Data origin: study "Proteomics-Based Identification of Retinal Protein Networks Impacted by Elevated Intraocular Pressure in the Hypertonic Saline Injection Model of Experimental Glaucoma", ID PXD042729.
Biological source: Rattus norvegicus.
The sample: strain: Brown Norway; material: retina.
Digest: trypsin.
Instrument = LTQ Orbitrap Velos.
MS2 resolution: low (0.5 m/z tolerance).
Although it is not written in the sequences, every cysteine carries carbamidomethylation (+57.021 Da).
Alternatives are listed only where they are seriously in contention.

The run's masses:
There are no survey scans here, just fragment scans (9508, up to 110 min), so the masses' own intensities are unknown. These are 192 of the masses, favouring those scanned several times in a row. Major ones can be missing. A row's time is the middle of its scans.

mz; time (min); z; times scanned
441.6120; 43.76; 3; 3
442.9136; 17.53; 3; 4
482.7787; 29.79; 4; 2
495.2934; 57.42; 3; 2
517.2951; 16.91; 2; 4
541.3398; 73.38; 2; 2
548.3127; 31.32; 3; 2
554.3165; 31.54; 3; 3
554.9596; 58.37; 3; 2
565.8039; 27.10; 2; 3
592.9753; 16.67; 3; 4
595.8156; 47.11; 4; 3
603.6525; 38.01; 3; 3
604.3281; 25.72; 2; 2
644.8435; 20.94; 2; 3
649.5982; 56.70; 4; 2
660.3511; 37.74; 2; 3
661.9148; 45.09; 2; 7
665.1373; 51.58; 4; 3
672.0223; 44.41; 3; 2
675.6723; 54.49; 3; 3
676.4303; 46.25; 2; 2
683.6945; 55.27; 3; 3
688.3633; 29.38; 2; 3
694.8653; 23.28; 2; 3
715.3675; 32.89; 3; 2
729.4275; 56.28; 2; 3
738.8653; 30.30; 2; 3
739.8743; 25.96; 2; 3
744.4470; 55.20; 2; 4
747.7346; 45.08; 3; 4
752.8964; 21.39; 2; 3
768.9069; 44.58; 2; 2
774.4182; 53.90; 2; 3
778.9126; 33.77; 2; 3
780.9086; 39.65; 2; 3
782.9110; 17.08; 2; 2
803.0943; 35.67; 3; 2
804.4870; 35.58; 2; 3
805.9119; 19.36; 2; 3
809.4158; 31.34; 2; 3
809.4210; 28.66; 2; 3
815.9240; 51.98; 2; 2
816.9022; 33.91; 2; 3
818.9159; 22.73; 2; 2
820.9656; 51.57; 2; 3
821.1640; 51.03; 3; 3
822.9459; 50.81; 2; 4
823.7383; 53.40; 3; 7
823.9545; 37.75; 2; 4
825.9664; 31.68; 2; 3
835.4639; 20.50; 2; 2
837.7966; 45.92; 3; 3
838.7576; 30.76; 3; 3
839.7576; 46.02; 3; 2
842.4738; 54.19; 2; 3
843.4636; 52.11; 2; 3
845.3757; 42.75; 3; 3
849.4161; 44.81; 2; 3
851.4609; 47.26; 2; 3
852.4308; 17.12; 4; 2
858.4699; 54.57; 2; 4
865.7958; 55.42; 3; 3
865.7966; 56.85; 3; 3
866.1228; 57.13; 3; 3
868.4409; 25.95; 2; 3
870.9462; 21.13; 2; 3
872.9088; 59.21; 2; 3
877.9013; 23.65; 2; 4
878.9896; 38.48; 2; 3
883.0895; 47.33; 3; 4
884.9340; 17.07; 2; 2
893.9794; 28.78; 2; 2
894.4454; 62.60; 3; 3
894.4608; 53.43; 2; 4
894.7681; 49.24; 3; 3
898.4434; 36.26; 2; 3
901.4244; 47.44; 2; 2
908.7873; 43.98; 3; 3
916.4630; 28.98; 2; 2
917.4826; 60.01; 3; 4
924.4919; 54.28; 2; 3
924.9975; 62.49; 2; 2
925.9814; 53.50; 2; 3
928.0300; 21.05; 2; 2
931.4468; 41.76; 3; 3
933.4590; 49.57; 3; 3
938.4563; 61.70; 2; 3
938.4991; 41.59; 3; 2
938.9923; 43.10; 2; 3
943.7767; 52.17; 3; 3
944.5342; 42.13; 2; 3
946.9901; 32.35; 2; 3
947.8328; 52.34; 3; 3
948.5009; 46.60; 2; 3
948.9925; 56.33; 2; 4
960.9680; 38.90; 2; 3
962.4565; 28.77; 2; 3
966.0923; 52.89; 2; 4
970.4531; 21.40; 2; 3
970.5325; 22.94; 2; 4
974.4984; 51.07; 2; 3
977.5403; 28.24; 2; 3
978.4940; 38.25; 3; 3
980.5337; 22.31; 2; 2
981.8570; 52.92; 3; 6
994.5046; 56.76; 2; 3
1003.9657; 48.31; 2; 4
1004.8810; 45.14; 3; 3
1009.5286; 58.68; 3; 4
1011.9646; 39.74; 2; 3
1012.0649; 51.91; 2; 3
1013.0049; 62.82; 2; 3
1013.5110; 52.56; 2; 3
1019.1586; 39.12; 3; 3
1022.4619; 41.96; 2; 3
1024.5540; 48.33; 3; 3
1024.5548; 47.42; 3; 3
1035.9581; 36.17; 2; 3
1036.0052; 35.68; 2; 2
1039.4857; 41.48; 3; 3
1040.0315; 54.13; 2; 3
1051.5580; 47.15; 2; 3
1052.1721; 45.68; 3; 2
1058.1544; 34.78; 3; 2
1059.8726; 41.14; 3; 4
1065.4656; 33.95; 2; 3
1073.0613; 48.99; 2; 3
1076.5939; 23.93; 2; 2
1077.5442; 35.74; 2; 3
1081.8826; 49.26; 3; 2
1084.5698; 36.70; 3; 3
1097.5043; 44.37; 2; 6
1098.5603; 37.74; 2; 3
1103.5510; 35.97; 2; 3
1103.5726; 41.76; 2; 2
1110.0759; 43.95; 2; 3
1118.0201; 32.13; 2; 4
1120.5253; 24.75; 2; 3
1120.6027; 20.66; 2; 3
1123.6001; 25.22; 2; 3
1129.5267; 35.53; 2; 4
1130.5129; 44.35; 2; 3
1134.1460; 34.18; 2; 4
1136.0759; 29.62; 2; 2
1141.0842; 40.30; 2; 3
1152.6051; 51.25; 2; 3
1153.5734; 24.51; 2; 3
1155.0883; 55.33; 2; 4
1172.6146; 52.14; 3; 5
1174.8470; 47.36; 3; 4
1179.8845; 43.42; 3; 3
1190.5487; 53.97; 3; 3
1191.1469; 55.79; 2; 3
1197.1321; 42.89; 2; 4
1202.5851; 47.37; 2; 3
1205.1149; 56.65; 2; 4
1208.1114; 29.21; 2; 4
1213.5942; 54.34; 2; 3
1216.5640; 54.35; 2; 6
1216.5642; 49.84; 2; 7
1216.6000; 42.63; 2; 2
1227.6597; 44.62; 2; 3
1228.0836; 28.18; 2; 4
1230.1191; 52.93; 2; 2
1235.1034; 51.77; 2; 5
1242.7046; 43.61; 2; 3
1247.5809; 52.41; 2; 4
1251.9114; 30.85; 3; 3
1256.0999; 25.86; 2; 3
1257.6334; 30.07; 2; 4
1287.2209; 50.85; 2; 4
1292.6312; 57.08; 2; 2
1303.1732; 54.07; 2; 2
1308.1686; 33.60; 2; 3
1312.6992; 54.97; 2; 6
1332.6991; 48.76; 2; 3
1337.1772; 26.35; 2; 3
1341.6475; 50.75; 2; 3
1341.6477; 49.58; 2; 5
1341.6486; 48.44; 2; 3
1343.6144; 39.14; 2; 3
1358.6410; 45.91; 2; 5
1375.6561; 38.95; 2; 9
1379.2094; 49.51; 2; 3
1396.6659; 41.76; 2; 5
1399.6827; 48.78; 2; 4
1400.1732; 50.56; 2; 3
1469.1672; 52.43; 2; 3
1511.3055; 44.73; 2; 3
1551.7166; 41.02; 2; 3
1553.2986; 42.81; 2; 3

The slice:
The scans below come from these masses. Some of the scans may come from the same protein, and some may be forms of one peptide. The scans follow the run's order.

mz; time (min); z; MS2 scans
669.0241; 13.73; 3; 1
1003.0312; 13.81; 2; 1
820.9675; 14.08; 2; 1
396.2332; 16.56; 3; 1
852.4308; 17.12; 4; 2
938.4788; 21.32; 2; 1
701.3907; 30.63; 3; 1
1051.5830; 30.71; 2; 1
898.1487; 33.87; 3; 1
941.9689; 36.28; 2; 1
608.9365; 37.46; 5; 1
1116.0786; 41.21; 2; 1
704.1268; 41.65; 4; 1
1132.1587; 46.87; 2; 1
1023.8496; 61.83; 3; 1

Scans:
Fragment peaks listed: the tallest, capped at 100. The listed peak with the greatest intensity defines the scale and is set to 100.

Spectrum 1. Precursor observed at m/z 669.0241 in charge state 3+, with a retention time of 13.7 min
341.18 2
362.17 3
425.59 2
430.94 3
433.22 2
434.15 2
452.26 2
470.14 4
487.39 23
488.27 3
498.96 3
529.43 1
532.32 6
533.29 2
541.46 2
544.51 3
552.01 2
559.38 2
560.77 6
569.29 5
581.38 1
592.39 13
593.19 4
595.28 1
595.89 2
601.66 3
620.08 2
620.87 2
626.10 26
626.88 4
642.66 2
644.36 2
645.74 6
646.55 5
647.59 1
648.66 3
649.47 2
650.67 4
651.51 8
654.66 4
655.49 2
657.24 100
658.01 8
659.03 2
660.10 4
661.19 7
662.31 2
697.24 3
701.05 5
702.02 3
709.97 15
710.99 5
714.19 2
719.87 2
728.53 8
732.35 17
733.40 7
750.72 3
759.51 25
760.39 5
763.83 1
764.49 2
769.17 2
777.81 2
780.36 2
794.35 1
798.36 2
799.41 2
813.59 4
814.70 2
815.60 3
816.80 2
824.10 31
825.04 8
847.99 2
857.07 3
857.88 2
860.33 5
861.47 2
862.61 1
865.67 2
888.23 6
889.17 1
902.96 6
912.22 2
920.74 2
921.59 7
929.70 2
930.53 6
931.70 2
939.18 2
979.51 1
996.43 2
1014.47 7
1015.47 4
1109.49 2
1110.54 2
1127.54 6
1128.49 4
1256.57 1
Possible identities:
1. ETKEVQTSELKAEVASQK (very strong, 99%)
From: Erythrocyte membrane protein band 4.1-like 2 (Epb41l2, A0A0G2K162)
Explained peaks:
824.10 → y15^2+
626.10 → y17^3+
759.51 → y14^2+
487.39 → y9^2+
732.35 → y7
709.97 → y13^2+
592.39 → y16^3+
728.53 → b13-H2O^2+
661.19 → y6
733.40 → y7 iso1
645.74 → y12^2+
532.32 → y5
860.33 → y8
470.14 → b4-H2O
697.24 → b6-H2O
362.17 → y3
433.22 → y4
533.29 → y5 iso1
861.47 → y8 iso1
662.31 → y6 iso1

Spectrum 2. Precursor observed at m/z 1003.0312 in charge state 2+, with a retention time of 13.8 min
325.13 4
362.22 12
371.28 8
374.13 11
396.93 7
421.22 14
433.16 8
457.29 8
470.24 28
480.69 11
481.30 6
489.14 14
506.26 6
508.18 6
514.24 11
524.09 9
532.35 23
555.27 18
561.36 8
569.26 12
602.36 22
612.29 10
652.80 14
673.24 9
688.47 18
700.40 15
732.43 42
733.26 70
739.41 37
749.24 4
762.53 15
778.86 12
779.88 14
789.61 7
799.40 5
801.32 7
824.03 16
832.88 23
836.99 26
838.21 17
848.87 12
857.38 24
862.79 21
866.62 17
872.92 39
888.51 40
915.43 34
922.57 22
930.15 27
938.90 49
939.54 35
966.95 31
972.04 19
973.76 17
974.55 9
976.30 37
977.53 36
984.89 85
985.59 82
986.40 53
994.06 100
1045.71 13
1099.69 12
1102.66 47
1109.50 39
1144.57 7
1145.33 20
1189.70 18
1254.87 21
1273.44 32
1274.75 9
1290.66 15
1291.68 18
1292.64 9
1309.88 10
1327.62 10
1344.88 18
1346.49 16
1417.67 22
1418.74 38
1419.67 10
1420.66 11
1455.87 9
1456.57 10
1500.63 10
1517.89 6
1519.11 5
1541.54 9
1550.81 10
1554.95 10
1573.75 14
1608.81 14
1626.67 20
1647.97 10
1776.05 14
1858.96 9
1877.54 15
The same neutral mass as scan 1, at another charge and at about the same time. The peaks in common include scan 1's y3, y4, y5, y7 and y15^2+.
Possible identities:
1. ETKEVQTSELKAEVASQK (very strong, 99%)
From: Erythrocyte membrane protein band 4.1-like 2 (Epb41l2, A0A0G2K162)
Explained peaks:
994.06 → prec-H2O^2+
938.90 → y17^2+
1102.66 → y10
732.43 → y7
1418.74 → y13
470.24 → b4-H2O
532.35 → y5
1344.88 → b12
1189.70 → y11
824.03 → y15^2+
1290.66 → y12
569.26 → b5-H2O
362.22 → y3
1419.67 → y13 iso1
1327.62 → b12-NH3
1858.96 → b17
433.16 → y4
1517.89 → y14
799.40 → b7-NH3

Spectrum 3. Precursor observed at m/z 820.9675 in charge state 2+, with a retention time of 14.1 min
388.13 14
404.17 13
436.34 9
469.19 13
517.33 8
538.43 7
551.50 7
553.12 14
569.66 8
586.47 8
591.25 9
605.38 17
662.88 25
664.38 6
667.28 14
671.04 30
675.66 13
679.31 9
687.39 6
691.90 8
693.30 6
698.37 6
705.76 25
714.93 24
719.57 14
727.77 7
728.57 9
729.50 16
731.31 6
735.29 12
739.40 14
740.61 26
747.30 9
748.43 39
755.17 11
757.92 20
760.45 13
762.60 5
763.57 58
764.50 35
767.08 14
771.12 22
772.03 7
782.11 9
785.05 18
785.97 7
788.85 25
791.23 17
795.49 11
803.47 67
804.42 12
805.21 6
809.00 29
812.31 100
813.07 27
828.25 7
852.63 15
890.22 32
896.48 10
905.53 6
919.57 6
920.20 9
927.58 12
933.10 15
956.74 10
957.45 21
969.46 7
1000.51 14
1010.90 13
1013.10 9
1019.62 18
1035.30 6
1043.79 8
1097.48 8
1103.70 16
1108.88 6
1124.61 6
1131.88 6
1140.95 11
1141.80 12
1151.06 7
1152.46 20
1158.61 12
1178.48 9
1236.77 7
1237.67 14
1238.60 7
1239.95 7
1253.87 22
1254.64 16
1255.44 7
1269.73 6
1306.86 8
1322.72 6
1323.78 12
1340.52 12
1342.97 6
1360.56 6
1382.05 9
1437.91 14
Possible identities:
1. DGKSPTKVTPLLAEGK (very strong, 99%)
From: Erythrocyte membrane protein band 4.1-like 2 (Epb41l2, A0A0G2K162)
Explained peaks:
812.31 → prec-H2O^2+
763.57 → y15^2+
671.04 → y13^2+
1253.87 → y12
1237.67 → b12
388.13 → b4
1437.91 → b14
404.17 → y4
927.58 → y9
1323.78 → y13-NH3
795.49 → b8-H2O
896.48 → b9-H2O
586.47 → b6
517.33 → y5
1238.60 → b12 iso1
1236.77 → y12-NH3
1322.72 → y13-H2O
1124.61 → b11

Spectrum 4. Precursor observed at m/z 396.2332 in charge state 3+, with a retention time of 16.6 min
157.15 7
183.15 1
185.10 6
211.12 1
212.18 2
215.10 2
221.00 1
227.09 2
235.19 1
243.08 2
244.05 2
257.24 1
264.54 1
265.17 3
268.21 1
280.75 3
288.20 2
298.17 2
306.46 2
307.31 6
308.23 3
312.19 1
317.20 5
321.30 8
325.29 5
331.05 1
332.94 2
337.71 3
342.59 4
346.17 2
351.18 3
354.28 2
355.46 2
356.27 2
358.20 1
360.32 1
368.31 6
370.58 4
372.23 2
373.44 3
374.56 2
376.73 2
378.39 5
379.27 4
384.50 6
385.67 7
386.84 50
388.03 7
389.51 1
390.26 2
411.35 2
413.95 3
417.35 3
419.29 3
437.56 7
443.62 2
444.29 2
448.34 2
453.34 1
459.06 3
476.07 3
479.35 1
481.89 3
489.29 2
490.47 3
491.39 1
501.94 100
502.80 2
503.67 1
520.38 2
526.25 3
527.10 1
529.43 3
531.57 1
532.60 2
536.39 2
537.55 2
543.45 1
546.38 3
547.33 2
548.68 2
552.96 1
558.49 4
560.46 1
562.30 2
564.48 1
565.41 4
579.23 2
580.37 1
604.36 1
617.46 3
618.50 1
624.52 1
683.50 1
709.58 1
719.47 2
Possible identities:
1. ALEEAKEKLR (strong, 90%)
From: alpha-1,2-Mannosidase (Man1a2, D3ZR49)
Explained peaks:
501.94 → y8^2+
321.30 → b6^2+
185.10 → b2

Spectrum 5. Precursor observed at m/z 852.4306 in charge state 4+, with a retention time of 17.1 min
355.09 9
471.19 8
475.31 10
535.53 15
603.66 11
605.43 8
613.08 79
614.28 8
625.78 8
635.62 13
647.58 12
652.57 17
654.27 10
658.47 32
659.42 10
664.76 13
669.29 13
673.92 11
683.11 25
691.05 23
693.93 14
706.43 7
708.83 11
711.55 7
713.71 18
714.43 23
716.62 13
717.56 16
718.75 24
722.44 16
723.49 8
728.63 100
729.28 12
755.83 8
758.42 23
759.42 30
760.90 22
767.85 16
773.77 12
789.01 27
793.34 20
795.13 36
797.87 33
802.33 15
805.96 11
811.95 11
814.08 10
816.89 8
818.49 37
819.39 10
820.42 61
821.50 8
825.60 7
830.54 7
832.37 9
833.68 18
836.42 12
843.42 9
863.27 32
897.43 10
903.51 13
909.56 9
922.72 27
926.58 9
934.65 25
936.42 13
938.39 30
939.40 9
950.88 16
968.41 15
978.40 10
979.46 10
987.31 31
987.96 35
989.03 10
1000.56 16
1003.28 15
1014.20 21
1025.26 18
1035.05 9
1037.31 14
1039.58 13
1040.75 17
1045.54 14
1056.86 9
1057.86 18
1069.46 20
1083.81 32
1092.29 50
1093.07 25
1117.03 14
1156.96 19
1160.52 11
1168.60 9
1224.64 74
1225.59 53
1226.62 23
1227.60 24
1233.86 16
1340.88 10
Possible identities:
1. HTEHVTDPKEQTKAELQPLPGETEHVAEAGK (very strong, 99%)
From: Mitochondria-localized glutamic acid-rich protein (Mgarp, D4A4W7)
Explained peaks:
728.63 → b19^3+
613.08 → y12^2+
1224.64 → y12
820.42 → b7
1225.59 → y12 iso1
1092.29 → b19^2+
863.27 → y24^3+
658.47 → b17^3+
987.31 → b17^2+
938.39 → y18^2+
1233.86 → b22^2+
802.33 → b7-H2O or b14^2+
1045.54 → b9
1117.03 → y21^2+
475.31 → y5
821.50 → b7 iso1
816.89 → b22-H2O^3+
711.55 → y7

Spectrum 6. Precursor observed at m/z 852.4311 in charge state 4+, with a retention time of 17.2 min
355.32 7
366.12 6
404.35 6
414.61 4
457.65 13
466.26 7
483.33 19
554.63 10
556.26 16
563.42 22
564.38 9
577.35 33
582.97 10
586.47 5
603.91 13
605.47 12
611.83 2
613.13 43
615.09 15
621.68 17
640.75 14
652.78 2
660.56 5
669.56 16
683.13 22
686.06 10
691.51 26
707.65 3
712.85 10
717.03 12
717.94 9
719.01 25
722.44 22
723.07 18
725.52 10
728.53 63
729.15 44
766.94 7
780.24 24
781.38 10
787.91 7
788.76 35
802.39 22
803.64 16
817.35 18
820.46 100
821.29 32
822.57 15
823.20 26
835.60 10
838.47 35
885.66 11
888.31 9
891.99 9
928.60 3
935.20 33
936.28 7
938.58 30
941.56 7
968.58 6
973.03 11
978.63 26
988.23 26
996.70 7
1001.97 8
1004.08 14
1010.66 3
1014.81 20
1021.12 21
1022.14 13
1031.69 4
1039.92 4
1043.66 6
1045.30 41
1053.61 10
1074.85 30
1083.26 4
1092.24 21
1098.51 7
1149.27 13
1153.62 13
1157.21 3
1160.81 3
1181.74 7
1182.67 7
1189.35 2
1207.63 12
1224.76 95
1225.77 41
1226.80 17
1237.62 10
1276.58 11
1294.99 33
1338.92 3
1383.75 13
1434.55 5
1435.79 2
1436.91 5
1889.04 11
The same precursor as scan 5 and at about the same time. Recurring here: that scan's b7, b19^2+, b19^3+, y12, y12^2+ and y18^2+.
Possible identities:
1. HTEHVTDPKEQTKAELQPLPGETEHVAEAGK (strong, 90%)
From: Mitochondria-localized glutamic acid-rich protein (Mgarp, D4A4W7)
Explained peaks:
820.46 → b7
1224.76 → y12
728.53 → b19^3+
613.13 → y12^2+
1225.77 → y12 iso1
1045.30 → b28^3+ or b9
838.47 → y16^2+
935.20 → y26^3+
821.29 → b7 iso1
938.58 → y18^2+
802.39 → b7-H2O or b14^2+
1092.24 → b19^2+
669.56 → y13^2+
822.57 → y8-H2O
1207.63 → y12-NH3
1181.74 → y22^2+
941.56 → y9
968.58 → y27^3+
404.35 → y4
586.47 → b5-H2O
1083.26 → b19-H2O^2+

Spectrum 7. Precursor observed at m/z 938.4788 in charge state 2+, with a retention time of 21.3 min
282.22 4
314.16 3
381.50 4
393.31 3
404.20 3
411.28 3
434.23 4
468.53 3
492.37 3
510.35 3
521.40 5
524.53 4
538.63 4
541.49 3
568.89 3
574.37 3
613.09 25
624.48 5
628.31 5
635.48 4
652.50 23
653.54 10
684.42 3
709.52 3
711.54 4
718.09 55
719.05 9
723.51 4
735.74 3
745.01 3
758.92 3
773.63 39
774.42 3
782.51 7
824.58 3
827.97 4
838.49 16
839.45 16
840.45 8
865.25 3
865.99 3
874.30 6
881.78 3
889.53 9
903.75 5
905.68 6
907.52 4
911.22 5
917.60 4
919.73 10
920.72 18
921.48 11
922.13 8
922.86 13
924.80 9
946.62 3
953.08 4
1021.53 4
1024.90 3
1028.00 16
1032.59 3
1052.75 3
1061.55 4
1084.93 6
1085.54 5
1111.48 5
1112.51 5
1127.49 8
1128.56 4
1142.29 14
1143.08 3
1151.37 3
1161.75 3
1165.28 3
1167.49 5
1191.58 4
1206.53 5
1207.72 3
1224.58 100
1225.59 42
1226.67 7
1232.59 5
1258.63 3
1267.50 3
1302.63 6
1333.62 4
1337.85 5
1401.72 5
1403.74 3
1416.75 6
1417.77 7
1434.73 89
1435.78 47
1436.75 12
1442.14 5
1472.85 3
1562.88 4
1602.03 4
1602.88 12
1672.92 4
Against scan 6, the neutral mass is about 1530.75 Da lighter. Recurring here: that scan's y4, y12, y12^2+ and y16^2+.
Possible identities:
1. AELQPLPGETEHVAEAGK (very strong, 99%)
From: Mitochondria-localized glutamic acid-rich protein (Mgarp, D4A4W7)
Explained peaks:
1224.58 → y12
1434.73 → y14
718.09 → y14^2+
1435.78 → y14 iso1
1225.59 → y12 iso1
613.09 → y12^2+
652.50 → b6
838.49 → y16^2+
653.54 → b6 iso1
1127.49 → y11
840.45 → y8
1417.77 → y14-NH3
1416.75 → y14-H2O
1302.63 → b12
521.40 → b5-H2O
1401.72 → b13
1206.53 → y12-H2O
1128.56 → y11 iso1
635.48 → b6-NH3
907.52 → a9
1672.92 → b16
1562.88 → y15
1207.72 → y12-H2O iso1
574.37 → y6
1472.85 → b14
404.20 → y4
314.16 → b3

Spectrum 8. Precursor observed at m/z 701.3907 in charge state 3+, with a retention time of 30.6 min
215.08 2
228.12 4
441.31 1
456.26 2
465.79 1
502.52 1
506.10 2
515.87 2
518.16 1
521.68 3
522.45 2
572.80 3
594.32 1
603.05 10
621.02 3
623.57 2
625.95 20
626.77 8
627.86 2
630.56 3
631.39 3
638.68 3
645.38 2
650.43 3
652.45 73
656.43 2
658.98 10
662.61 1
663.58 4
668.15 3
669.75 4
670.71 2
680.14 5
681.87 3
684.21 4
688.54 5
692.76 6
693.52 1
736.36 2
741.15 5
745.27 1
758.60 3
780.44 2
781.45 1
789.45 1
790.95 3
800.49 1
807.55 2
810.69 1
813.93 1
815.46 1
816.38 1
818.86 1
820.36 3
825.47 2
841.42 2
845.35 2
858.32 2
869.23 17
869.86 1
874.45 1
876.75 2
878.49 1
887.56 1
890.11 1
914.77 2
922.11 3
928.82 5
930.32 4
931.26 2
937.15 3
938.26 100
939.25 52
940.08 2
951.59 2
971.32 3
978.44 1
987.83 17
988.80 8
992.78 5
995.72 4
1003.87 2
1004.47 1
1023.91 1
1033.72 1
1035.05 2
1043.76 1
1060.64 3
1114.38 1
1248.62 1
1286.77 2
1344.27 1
Possible identities:
1. KVPEFQSLIGEDATAQLKK (very strong, 99%)
From: Mannose-6-phosphate isomerase (Mpi, Q68FX1)
Explained peaks:
938.26 → y17^2+
625.95 → y17^3+
987.83 → y18^2+
658.98 → y18^3+
688.54 → y6
228.12 → b2
758.60 → b14^2+
1060.64 → y10

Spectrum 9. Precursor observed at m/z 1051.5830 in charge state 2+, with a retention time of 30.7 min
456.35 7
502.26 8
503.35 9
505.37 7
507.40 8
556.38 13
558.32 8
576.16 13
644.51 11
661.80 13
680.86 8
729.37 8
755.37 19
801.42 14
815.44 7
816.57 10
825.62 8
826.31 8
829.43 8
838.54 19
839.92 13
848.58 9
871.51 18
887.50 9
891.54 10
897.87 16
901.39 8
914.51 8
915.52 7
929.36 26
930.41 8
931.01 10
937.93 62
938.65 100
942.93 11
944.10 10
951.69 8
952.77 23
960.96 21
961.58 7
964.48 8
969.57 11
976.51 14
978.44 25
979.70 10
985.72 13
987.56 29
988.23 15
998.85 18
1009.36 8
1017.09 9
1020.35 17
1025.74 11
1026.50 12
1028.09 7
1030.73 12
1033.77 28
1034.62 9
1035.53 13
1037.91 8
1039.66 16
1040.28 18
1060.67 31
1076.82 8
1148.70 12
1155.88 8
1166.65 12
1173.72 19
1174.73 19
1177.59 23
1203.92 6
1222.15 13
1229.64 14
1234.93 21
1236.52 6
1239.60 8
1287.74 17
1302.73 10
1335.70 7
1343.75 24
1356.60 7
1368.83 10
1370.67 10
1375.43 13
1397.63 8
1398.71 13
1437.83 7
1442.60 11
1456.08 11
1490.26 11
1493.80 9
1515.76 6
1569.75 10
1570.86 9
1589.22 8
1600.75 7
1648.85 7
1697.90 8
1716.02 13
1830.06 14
The same neutral mass as scan 8, at another charge and at about the same time. Recurring here: that scan's y10, y17^2+ and y18^2+.
Possible identities:
1. KVPEFQSLIGEDATAQLKK (very strong, 99%)
From: Mannose-6-phosphate isomerase (Mpi, Q68FX1)
Explained peaks:
937.93 → y17^2+
1060.67 → y10
987.56 → y18^2+
1343.75 → b12
1173.72 → y11
1569.75 → b15-NH3
816.57 → b7
1570.86 → b15-NH3 iso1
729.37 → b6
502.26 → y9^2+
1155.88 → y11-H2O
1397.63 → b13-NH3
914.51 → b17^2+
1697.90 → b16-NH3
1648.85 → y15
1515.76 → b14

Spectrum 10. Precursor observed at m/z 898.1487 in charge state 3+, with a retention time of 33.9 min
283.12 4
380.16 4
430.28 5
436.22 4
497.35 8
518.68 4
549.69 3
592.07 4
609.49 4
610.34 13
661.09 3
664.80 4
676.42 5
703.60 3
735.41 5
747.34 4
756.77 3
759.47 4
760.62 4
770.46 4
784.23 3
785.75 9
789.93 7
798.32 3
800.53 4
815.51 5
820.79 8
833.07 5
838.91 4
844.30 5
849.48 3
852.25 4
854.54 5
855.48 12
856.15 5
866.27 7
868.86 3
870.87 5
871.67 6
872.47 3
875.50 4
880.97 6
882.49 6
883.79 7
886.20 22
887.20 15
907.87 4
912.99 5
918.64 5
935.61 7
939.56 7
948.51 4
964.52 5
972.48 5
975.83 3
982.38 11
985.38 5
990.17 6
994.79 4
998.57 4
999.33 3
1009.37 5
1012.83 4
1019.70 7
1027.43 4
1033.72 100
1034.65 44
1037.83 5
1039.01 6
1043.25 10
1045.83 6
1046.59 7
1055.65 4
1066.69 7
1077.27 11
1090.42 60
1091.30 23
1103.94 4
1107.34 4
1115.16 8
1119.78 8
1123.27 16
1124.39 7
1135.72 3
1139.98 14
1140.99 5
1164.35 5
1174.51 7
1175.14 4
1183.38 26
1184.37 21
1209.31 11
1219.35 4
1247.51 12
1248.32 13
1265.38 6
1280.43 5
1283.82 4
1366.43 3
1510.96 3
Possible identities:
1. QAGASVLPVETEAQENVVAQKLPGEK (strong, 90%)
From: Erythrocyte membrane protein band 4.1-like 2 (Epb41l2, A0A0G2K162)
Explained peaks:
1033.72 → y19^2+
1090.42 → y20^2+
1183.38 → y22^2+
1123.27 → b22-H2O^2+
1139.98 → y21^2+
610.34 → b7-NH3
855.48 → y25^3+
1247.51 → y24^2+
1209.31 → b24^2+
497.35 → b6-NH3
820.79 → y15^2+
430.28 → y4

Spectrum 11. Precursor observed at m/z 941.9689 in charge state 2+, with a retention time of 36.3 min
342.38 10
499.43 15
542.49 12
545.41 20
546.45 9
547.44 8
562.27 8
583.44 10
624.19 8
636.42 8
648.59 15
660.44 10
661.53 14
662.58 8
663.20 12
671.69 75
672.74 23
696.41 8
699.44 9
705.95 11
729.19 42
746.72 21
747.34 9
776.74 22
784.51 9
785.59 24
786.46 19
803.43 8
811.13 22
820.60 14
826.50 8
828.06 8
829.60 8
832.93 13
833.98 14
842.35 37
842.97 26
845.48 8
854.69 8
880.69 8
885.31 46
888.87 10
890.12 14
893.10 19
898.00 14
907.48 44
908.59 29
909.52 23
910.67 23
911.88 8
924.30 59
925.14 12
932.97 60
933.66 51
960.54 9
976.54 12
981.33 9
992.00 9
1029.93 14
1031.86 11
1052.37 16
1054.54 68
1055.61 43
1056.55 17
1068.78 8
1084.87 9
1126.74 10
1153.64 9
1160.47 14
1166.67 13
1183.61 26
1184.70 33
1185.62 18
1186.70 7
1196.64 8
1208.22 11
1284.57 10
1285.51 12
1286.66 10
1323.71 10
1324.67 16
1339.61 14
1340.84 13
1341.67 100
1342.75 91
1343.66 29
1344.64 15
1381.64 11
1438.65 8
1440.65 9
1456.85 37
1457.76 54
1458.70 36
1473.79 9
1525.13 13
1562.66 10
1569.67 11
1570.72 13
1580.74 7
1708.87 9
Possible identities:
1. VTLLDGTEFSCDLEKR (very strong, 99%)
From: Erythrocyte membrane protein band 4.1-like 2 (Epb41l2, A0A0G2K162)
Explained peaks:
1341.67 → y11
1342.75 → y11 iso1
671.69 → y11^2+
1054.54 → y8
932.97 → prec-H2O^2+
907.48 → y7
1055.61 → y8 iso1
729.19 → y12^2+
842.35 → y14^2+
1456.85 → y12
908.59 → y7 iso1
1183.61 → y9
785.59 → y13^2+
545.41 → y4
1324.67 → y11-NH3
1570.72 → y13 iso1
542.49 → b5
976.54 → b9
1569.67 → y13
1284.57 → y10
660.44 → y5
1562.66 → b14-H2O
546.45 → y4 iso1
1708.87 → b15
803.43 → y6-NH3
1438.65 → y12-H2O
829.60 → b8
1580.74 → b14

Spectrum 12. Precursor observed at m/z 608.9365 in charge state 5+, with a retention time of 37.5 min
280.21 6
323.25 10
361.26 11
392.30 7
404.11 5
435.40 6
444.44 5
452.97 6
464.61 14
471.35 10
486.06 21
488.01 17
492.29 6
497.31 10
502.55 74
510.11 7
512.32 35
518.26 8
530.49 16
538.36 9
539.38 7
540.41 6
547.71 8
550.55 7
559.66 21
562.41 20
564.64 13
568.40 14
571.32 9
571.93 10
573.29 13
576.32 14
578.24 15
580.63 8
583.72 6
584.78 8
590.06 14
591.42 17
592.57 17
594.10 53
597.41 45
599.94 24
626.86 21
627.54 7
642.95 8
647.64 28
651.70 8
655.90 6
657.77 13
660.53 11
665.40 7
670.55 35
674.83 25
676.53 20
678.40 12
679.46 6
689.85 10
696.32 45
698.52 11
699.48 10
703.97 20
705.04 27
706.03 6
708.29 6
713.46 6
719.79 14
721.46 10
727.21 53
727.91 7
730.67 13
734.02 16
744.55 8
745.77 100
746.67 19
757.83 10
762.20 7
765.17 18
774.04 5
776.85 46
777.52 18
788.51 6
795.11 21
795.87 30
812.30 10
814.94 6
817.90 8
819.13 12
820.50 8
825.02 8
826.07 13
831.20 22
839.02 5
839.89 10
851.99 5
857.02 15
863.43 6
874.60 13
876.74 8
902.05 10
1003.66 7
Possible identities:
1. VKKFEQGFITDPVVLSPSHTVGDVLEAK (strong, 90%)
From: Inosine-5'-monophosphate dehydrogenase 1 (Impdh1, D3ZLZ7)
Explained peaks:
745.77 → b13^2+
727.21 → y14^2+
776.85 → y15^2+
597.41 → b16^3+
696.32 → b12^2+
670.55 → y13^2+
647.64 → b11^2+
795.11 → b14^2+
590.06 → b10^2+
826.07 → y16^2+
874.60 → y17^2+
713.46 → y7-H2O

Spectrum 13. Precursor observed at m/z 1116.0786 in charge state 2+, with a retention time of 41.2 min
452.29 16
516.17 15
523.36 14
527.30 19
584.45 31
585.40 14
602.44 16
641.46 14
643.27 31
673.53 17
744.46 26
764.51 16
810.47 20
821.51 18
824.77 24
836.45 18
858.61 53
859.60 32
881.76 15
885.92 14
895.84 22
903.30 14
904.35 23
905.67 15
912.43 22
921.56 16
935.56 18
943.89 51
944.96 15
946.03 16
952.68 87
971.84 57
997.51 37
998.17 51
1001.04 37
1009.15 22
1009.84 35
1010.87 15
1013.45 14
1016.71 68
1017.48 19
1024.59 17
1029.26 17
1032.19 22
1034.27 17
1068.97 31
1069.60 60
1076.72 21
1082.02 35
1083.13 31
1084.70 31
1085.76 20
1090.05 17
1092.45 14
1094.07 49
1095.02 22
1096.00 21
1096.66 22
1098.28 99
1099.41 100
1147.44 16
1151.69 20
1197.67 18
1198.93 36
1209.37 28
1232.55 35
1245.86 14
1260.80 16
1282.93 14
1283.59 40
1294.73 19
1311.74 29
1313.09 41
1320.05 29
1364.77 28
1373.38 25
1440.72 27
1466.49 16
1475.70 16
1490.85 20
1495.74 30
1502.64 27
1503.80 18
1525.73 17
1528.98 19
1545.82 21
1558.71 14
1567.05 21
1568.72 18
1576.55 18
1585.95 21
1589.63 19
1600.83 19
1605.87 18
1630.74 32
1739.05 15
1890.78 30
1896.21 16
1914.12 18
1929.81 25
Possible identities:
1. TIQQCCENILLNAAWLKR (very strong, 99%)
From: Aminopeptidase (Npepps, F1M9V7)
Explained peaks:
971.84 → y8
858.61 → y7
859.60 → y7 iso1
1084.70 → y9
584.45 → y4-H2O
1311.74 → y11
1440.72 → y12
744.46 → y6
1009.15 → y16^2+
1085.76 → y9 iso1
1600.83 → y13
1197.67 → y10
673.53 → y5
1034.27 → b8
1147.44 → b9
602.44 → y4
1260.80 → b10
903.30 → b7-NH3
585.40 → y4-H2O iso1
1558.71 → b13

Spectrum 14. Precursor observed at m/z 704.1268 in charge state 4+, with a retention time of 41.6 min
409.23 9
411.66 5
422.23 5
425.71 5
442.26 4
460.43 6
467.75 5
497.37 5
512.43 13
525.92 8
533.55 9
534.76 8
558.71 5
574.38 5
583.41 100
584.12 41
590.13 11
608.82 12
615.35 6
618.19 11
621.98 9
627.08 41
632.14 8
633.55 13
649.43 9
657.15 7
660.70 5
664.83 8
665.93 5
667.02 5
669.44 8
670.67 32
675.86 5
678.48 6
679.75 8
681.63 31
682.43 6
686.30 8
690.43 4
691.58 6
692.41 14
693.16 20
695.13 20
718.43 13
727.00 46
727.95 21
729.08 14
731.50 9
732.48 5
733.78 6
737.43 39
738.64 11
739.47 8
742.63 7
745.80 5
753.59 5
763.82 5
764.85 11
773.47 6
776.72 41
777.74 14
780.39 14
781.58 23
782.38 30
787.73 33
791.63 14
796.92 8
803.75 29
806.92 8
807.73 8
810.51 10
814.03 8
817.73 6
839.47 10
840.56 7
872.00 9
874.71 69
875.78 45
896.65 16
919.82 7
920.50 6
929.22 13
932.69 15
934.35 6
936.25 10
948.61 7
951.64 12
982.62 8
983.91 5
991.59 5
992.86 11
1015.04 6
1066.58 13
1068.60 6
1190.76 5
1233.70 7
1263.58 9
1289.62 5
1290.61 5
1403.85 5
Against scan 12, this peptide measures about 227.17 Da lighter. The peaks in common include scan 12's y13^2+, y14^2+, y15^2+ and y17^2+. Shifted by that mass, divided by the ion's charge: scan 12's b14^2+ to 681.63 (b12^2+ here).
Possible identities:
1. KFEQGFITDPVVLSPSHTVGDVLEAK (very strong, 99%)
From: Inosine-5'-monophosphate dehydrogenase 1 (Impdh1, D3ZLZ7)
Explained peaks:
583.41 → y17^3+
874.71 → y17^2+
727.00 → y14^2+
776.72 → y15^2+
627.08 → y12^2+
737.43 → b6
670.67 → y13^2+
681.63 → b12^2+
781.58 → b14^2+
693.16 → y20^3+
1066.58 → b9
951.64 → b8
590.13 → b5
992.86 → b18^2+
731.50 → y7
621.98 → y18^3+
982.62 → y19^2+
1068.60 → y10
460.43 → y4
732.48 → y7 iso1
442.26 → y4-H2O

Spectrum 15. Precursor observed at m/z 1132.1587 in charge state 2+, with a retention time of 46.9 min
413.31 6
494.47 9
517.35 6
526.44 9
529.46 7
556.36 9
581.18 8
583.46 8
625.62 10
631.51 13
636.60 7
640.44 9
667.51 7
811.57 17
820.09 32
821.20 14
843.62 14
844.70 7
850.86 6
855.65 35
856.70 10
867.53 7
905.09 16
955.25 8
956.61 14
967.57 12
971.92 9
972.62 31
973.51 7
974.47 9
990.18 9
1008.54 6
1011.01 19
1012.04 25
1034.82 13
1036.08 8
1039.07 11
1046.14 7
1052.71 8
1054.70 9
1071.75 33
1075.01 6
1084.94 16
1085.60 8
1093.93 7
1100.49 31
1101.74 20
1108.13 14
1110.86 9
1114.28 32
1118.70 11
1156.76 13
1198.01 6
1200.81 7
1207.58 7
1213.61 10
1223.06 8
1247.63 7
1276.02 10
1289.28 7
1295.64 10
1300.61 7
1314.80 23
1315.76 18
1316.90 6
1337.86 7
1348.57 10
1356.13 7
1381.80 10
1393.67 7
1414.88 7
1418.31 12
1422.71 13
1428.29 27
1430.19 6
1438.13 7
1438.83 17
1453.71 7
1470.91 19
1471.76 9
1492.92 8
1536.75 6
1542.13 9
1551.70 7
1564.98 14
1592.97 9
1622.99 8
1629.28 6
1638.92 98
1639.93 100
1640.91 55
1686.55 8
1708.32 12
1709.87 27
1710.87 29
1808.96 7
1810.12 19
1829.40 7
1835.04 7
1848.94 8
Possible identities:
1. IELVVAPAGVTLKEANEILQR (very strong, 99%)
From: Inosine-5'-monophosphate dehydrogenase 1 (Impdh1, D3ZLZ7)
Explained peaks:
1639.93 → y15 iso1
1638.92 → y15
855.65 → y16^2+
820.09 → y15^2+
972.62 → y8
1100.49 → y9
1710.87 → y16 iso1
1709.87 → y16
1314.80 → y11
1470.91 → y13
1315.76 → y11 iso1
905.09 → y17^2+
843.62 → y7
1213.61 → y10
625.62 → b6
1471.76 → y13 iso1
526.44 → a5
640.44 → y5-H2O
1542.13 → y14
844.70 → y7 iso1
529.46 → y4
1808.96 → y17
973.51 → y8 iso1
1453.71 → y13-NH3

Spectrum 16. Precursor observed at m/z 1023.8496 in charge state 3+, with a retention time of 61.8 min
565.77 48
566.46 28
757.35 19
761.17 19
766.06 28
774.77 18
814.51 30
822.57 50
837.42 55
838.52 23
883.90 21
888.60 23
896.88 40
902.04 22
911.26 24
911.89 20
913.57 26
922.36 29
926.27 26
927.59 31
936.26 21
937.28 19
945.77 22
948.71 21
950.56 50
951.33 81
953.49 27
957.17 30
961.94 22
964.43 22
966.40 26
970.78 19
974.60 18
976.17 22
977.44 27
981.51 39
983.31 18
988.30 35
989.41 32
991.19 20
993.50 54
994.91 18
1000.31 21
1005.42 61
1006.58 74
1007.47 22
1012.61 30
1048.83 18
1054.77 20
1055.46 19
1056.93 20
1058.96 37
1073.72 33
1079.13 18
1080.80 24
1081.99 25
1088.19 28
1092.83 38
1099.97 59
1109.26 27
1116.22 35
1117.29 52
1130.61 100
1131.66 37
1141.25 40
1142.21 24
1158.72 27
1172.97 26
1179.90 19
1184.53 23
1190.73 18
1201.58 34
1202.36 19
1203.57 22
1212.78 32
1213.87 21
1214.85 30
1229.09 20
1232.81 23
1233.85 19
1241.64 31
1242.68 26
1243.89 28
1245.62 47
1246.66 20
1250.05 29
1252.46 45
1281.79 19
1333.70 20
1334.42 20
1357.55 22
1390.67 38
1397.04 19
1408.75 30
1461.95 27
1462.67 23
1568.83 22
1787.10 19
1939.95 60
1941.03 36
Possible identities:
1. LFAPTLSQDDPYLSIYDPPVPDFTVMK (strong, 90%)
From: Mannose-6-phosphate isomerase (Mpi, Q68FX1)
Explained peaks:
1130.61 → y10
1939.95 → b17
837.42 → y7
1117.29 → b20^2+
822.57 → b15-H2O^2+
565.77 → y10^2+
1245.62 → y11
1131.66 → y10 iso1
1941.03 → b17 iso1
1408.75 → y12
766.06 → b14-H2O^2+
1462.67 → b26^2+
838.52 → y7 iso1
1246.66 → y11 iso1
1397.04 → b25^2+
970.78 → b17^2+
774.77 → b14^2+

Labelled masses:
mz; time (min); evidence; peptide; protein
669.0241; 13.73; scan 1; ETKEVQTSELKAEVASQK; Epb41l2
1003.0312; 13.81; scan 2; ETKEVQTSELKAEVASQK; Epb41l2
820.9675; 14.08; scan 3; DGKSPTKVTPLLAEGK; Epb41l2
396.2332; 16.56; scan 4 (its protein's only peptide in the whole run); ALEEAKEKLR; Man1a2 (rests on one peptide)
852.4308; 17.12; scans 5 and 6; HTEHVTDPKEQTKAELQPLPGETEHVAEAGK; Mgarp
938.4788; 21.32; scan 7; AELQPLPGETEHVAEAGK; Mgarp
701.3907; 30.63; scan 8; KVPEFQSLIGEDATAQLKK; Mpi
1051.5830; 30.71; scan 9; KVPEFQSLIGEDATAQLKK; Mpi
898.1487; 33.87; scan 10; QAGASVLPVETEAQENVVAQKLPGEK; Epb41l2
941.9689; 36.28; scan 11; VTLLDGTEFSCDLEKR; Epb41l2
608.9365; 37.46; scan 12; VKKFEQGFITDPVVLSPSHTVGDVLEAK; Impdh1
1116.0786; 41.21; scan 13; TIQQCCENILLNAAWLKR; Npepps
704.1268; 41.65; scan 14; KFEQGFITDPVVLSPSHTVGDVLEAK; Impdh1
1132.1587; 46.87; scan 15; IELVVAPAGVTLKEANEILQR; Impdh1
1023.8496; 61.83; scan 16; LFAPTLSQDDPYLSIYDPPVPDFTVMK; Mpi

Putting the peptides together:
- Scans 1, 2, 3, 10 and 11: 4 peptides of Erythrocyte membrane protein band 4.1-like 2 (Epb41l2, A0A0G2K162). These scans cover residues 188-205, 217-232, 588-603 and 845-870 of its 1048 residues.
- Scans 5, 6 and 7: 2 peptides of Mitochondria-localized glutamic acid-rich protein (Mgarp, D4A4W7). These scans cover residues 87-117 of its 291 residues.
- Scans 8, 9 and 16: 2 peptides of Mannose-6-phosphate isomerase (Mpi, Q68FX1). These scans cover residues 163-181 and 323-349 of its 423 residues.
- Scans 12, 14 and 15: 3 peptides of Inosine-5'-monophosphate dehydrogenase 1 (Impdh1, D3ZLZ7). These scans cover residues 107-134 and 183-203 of its 514 residues.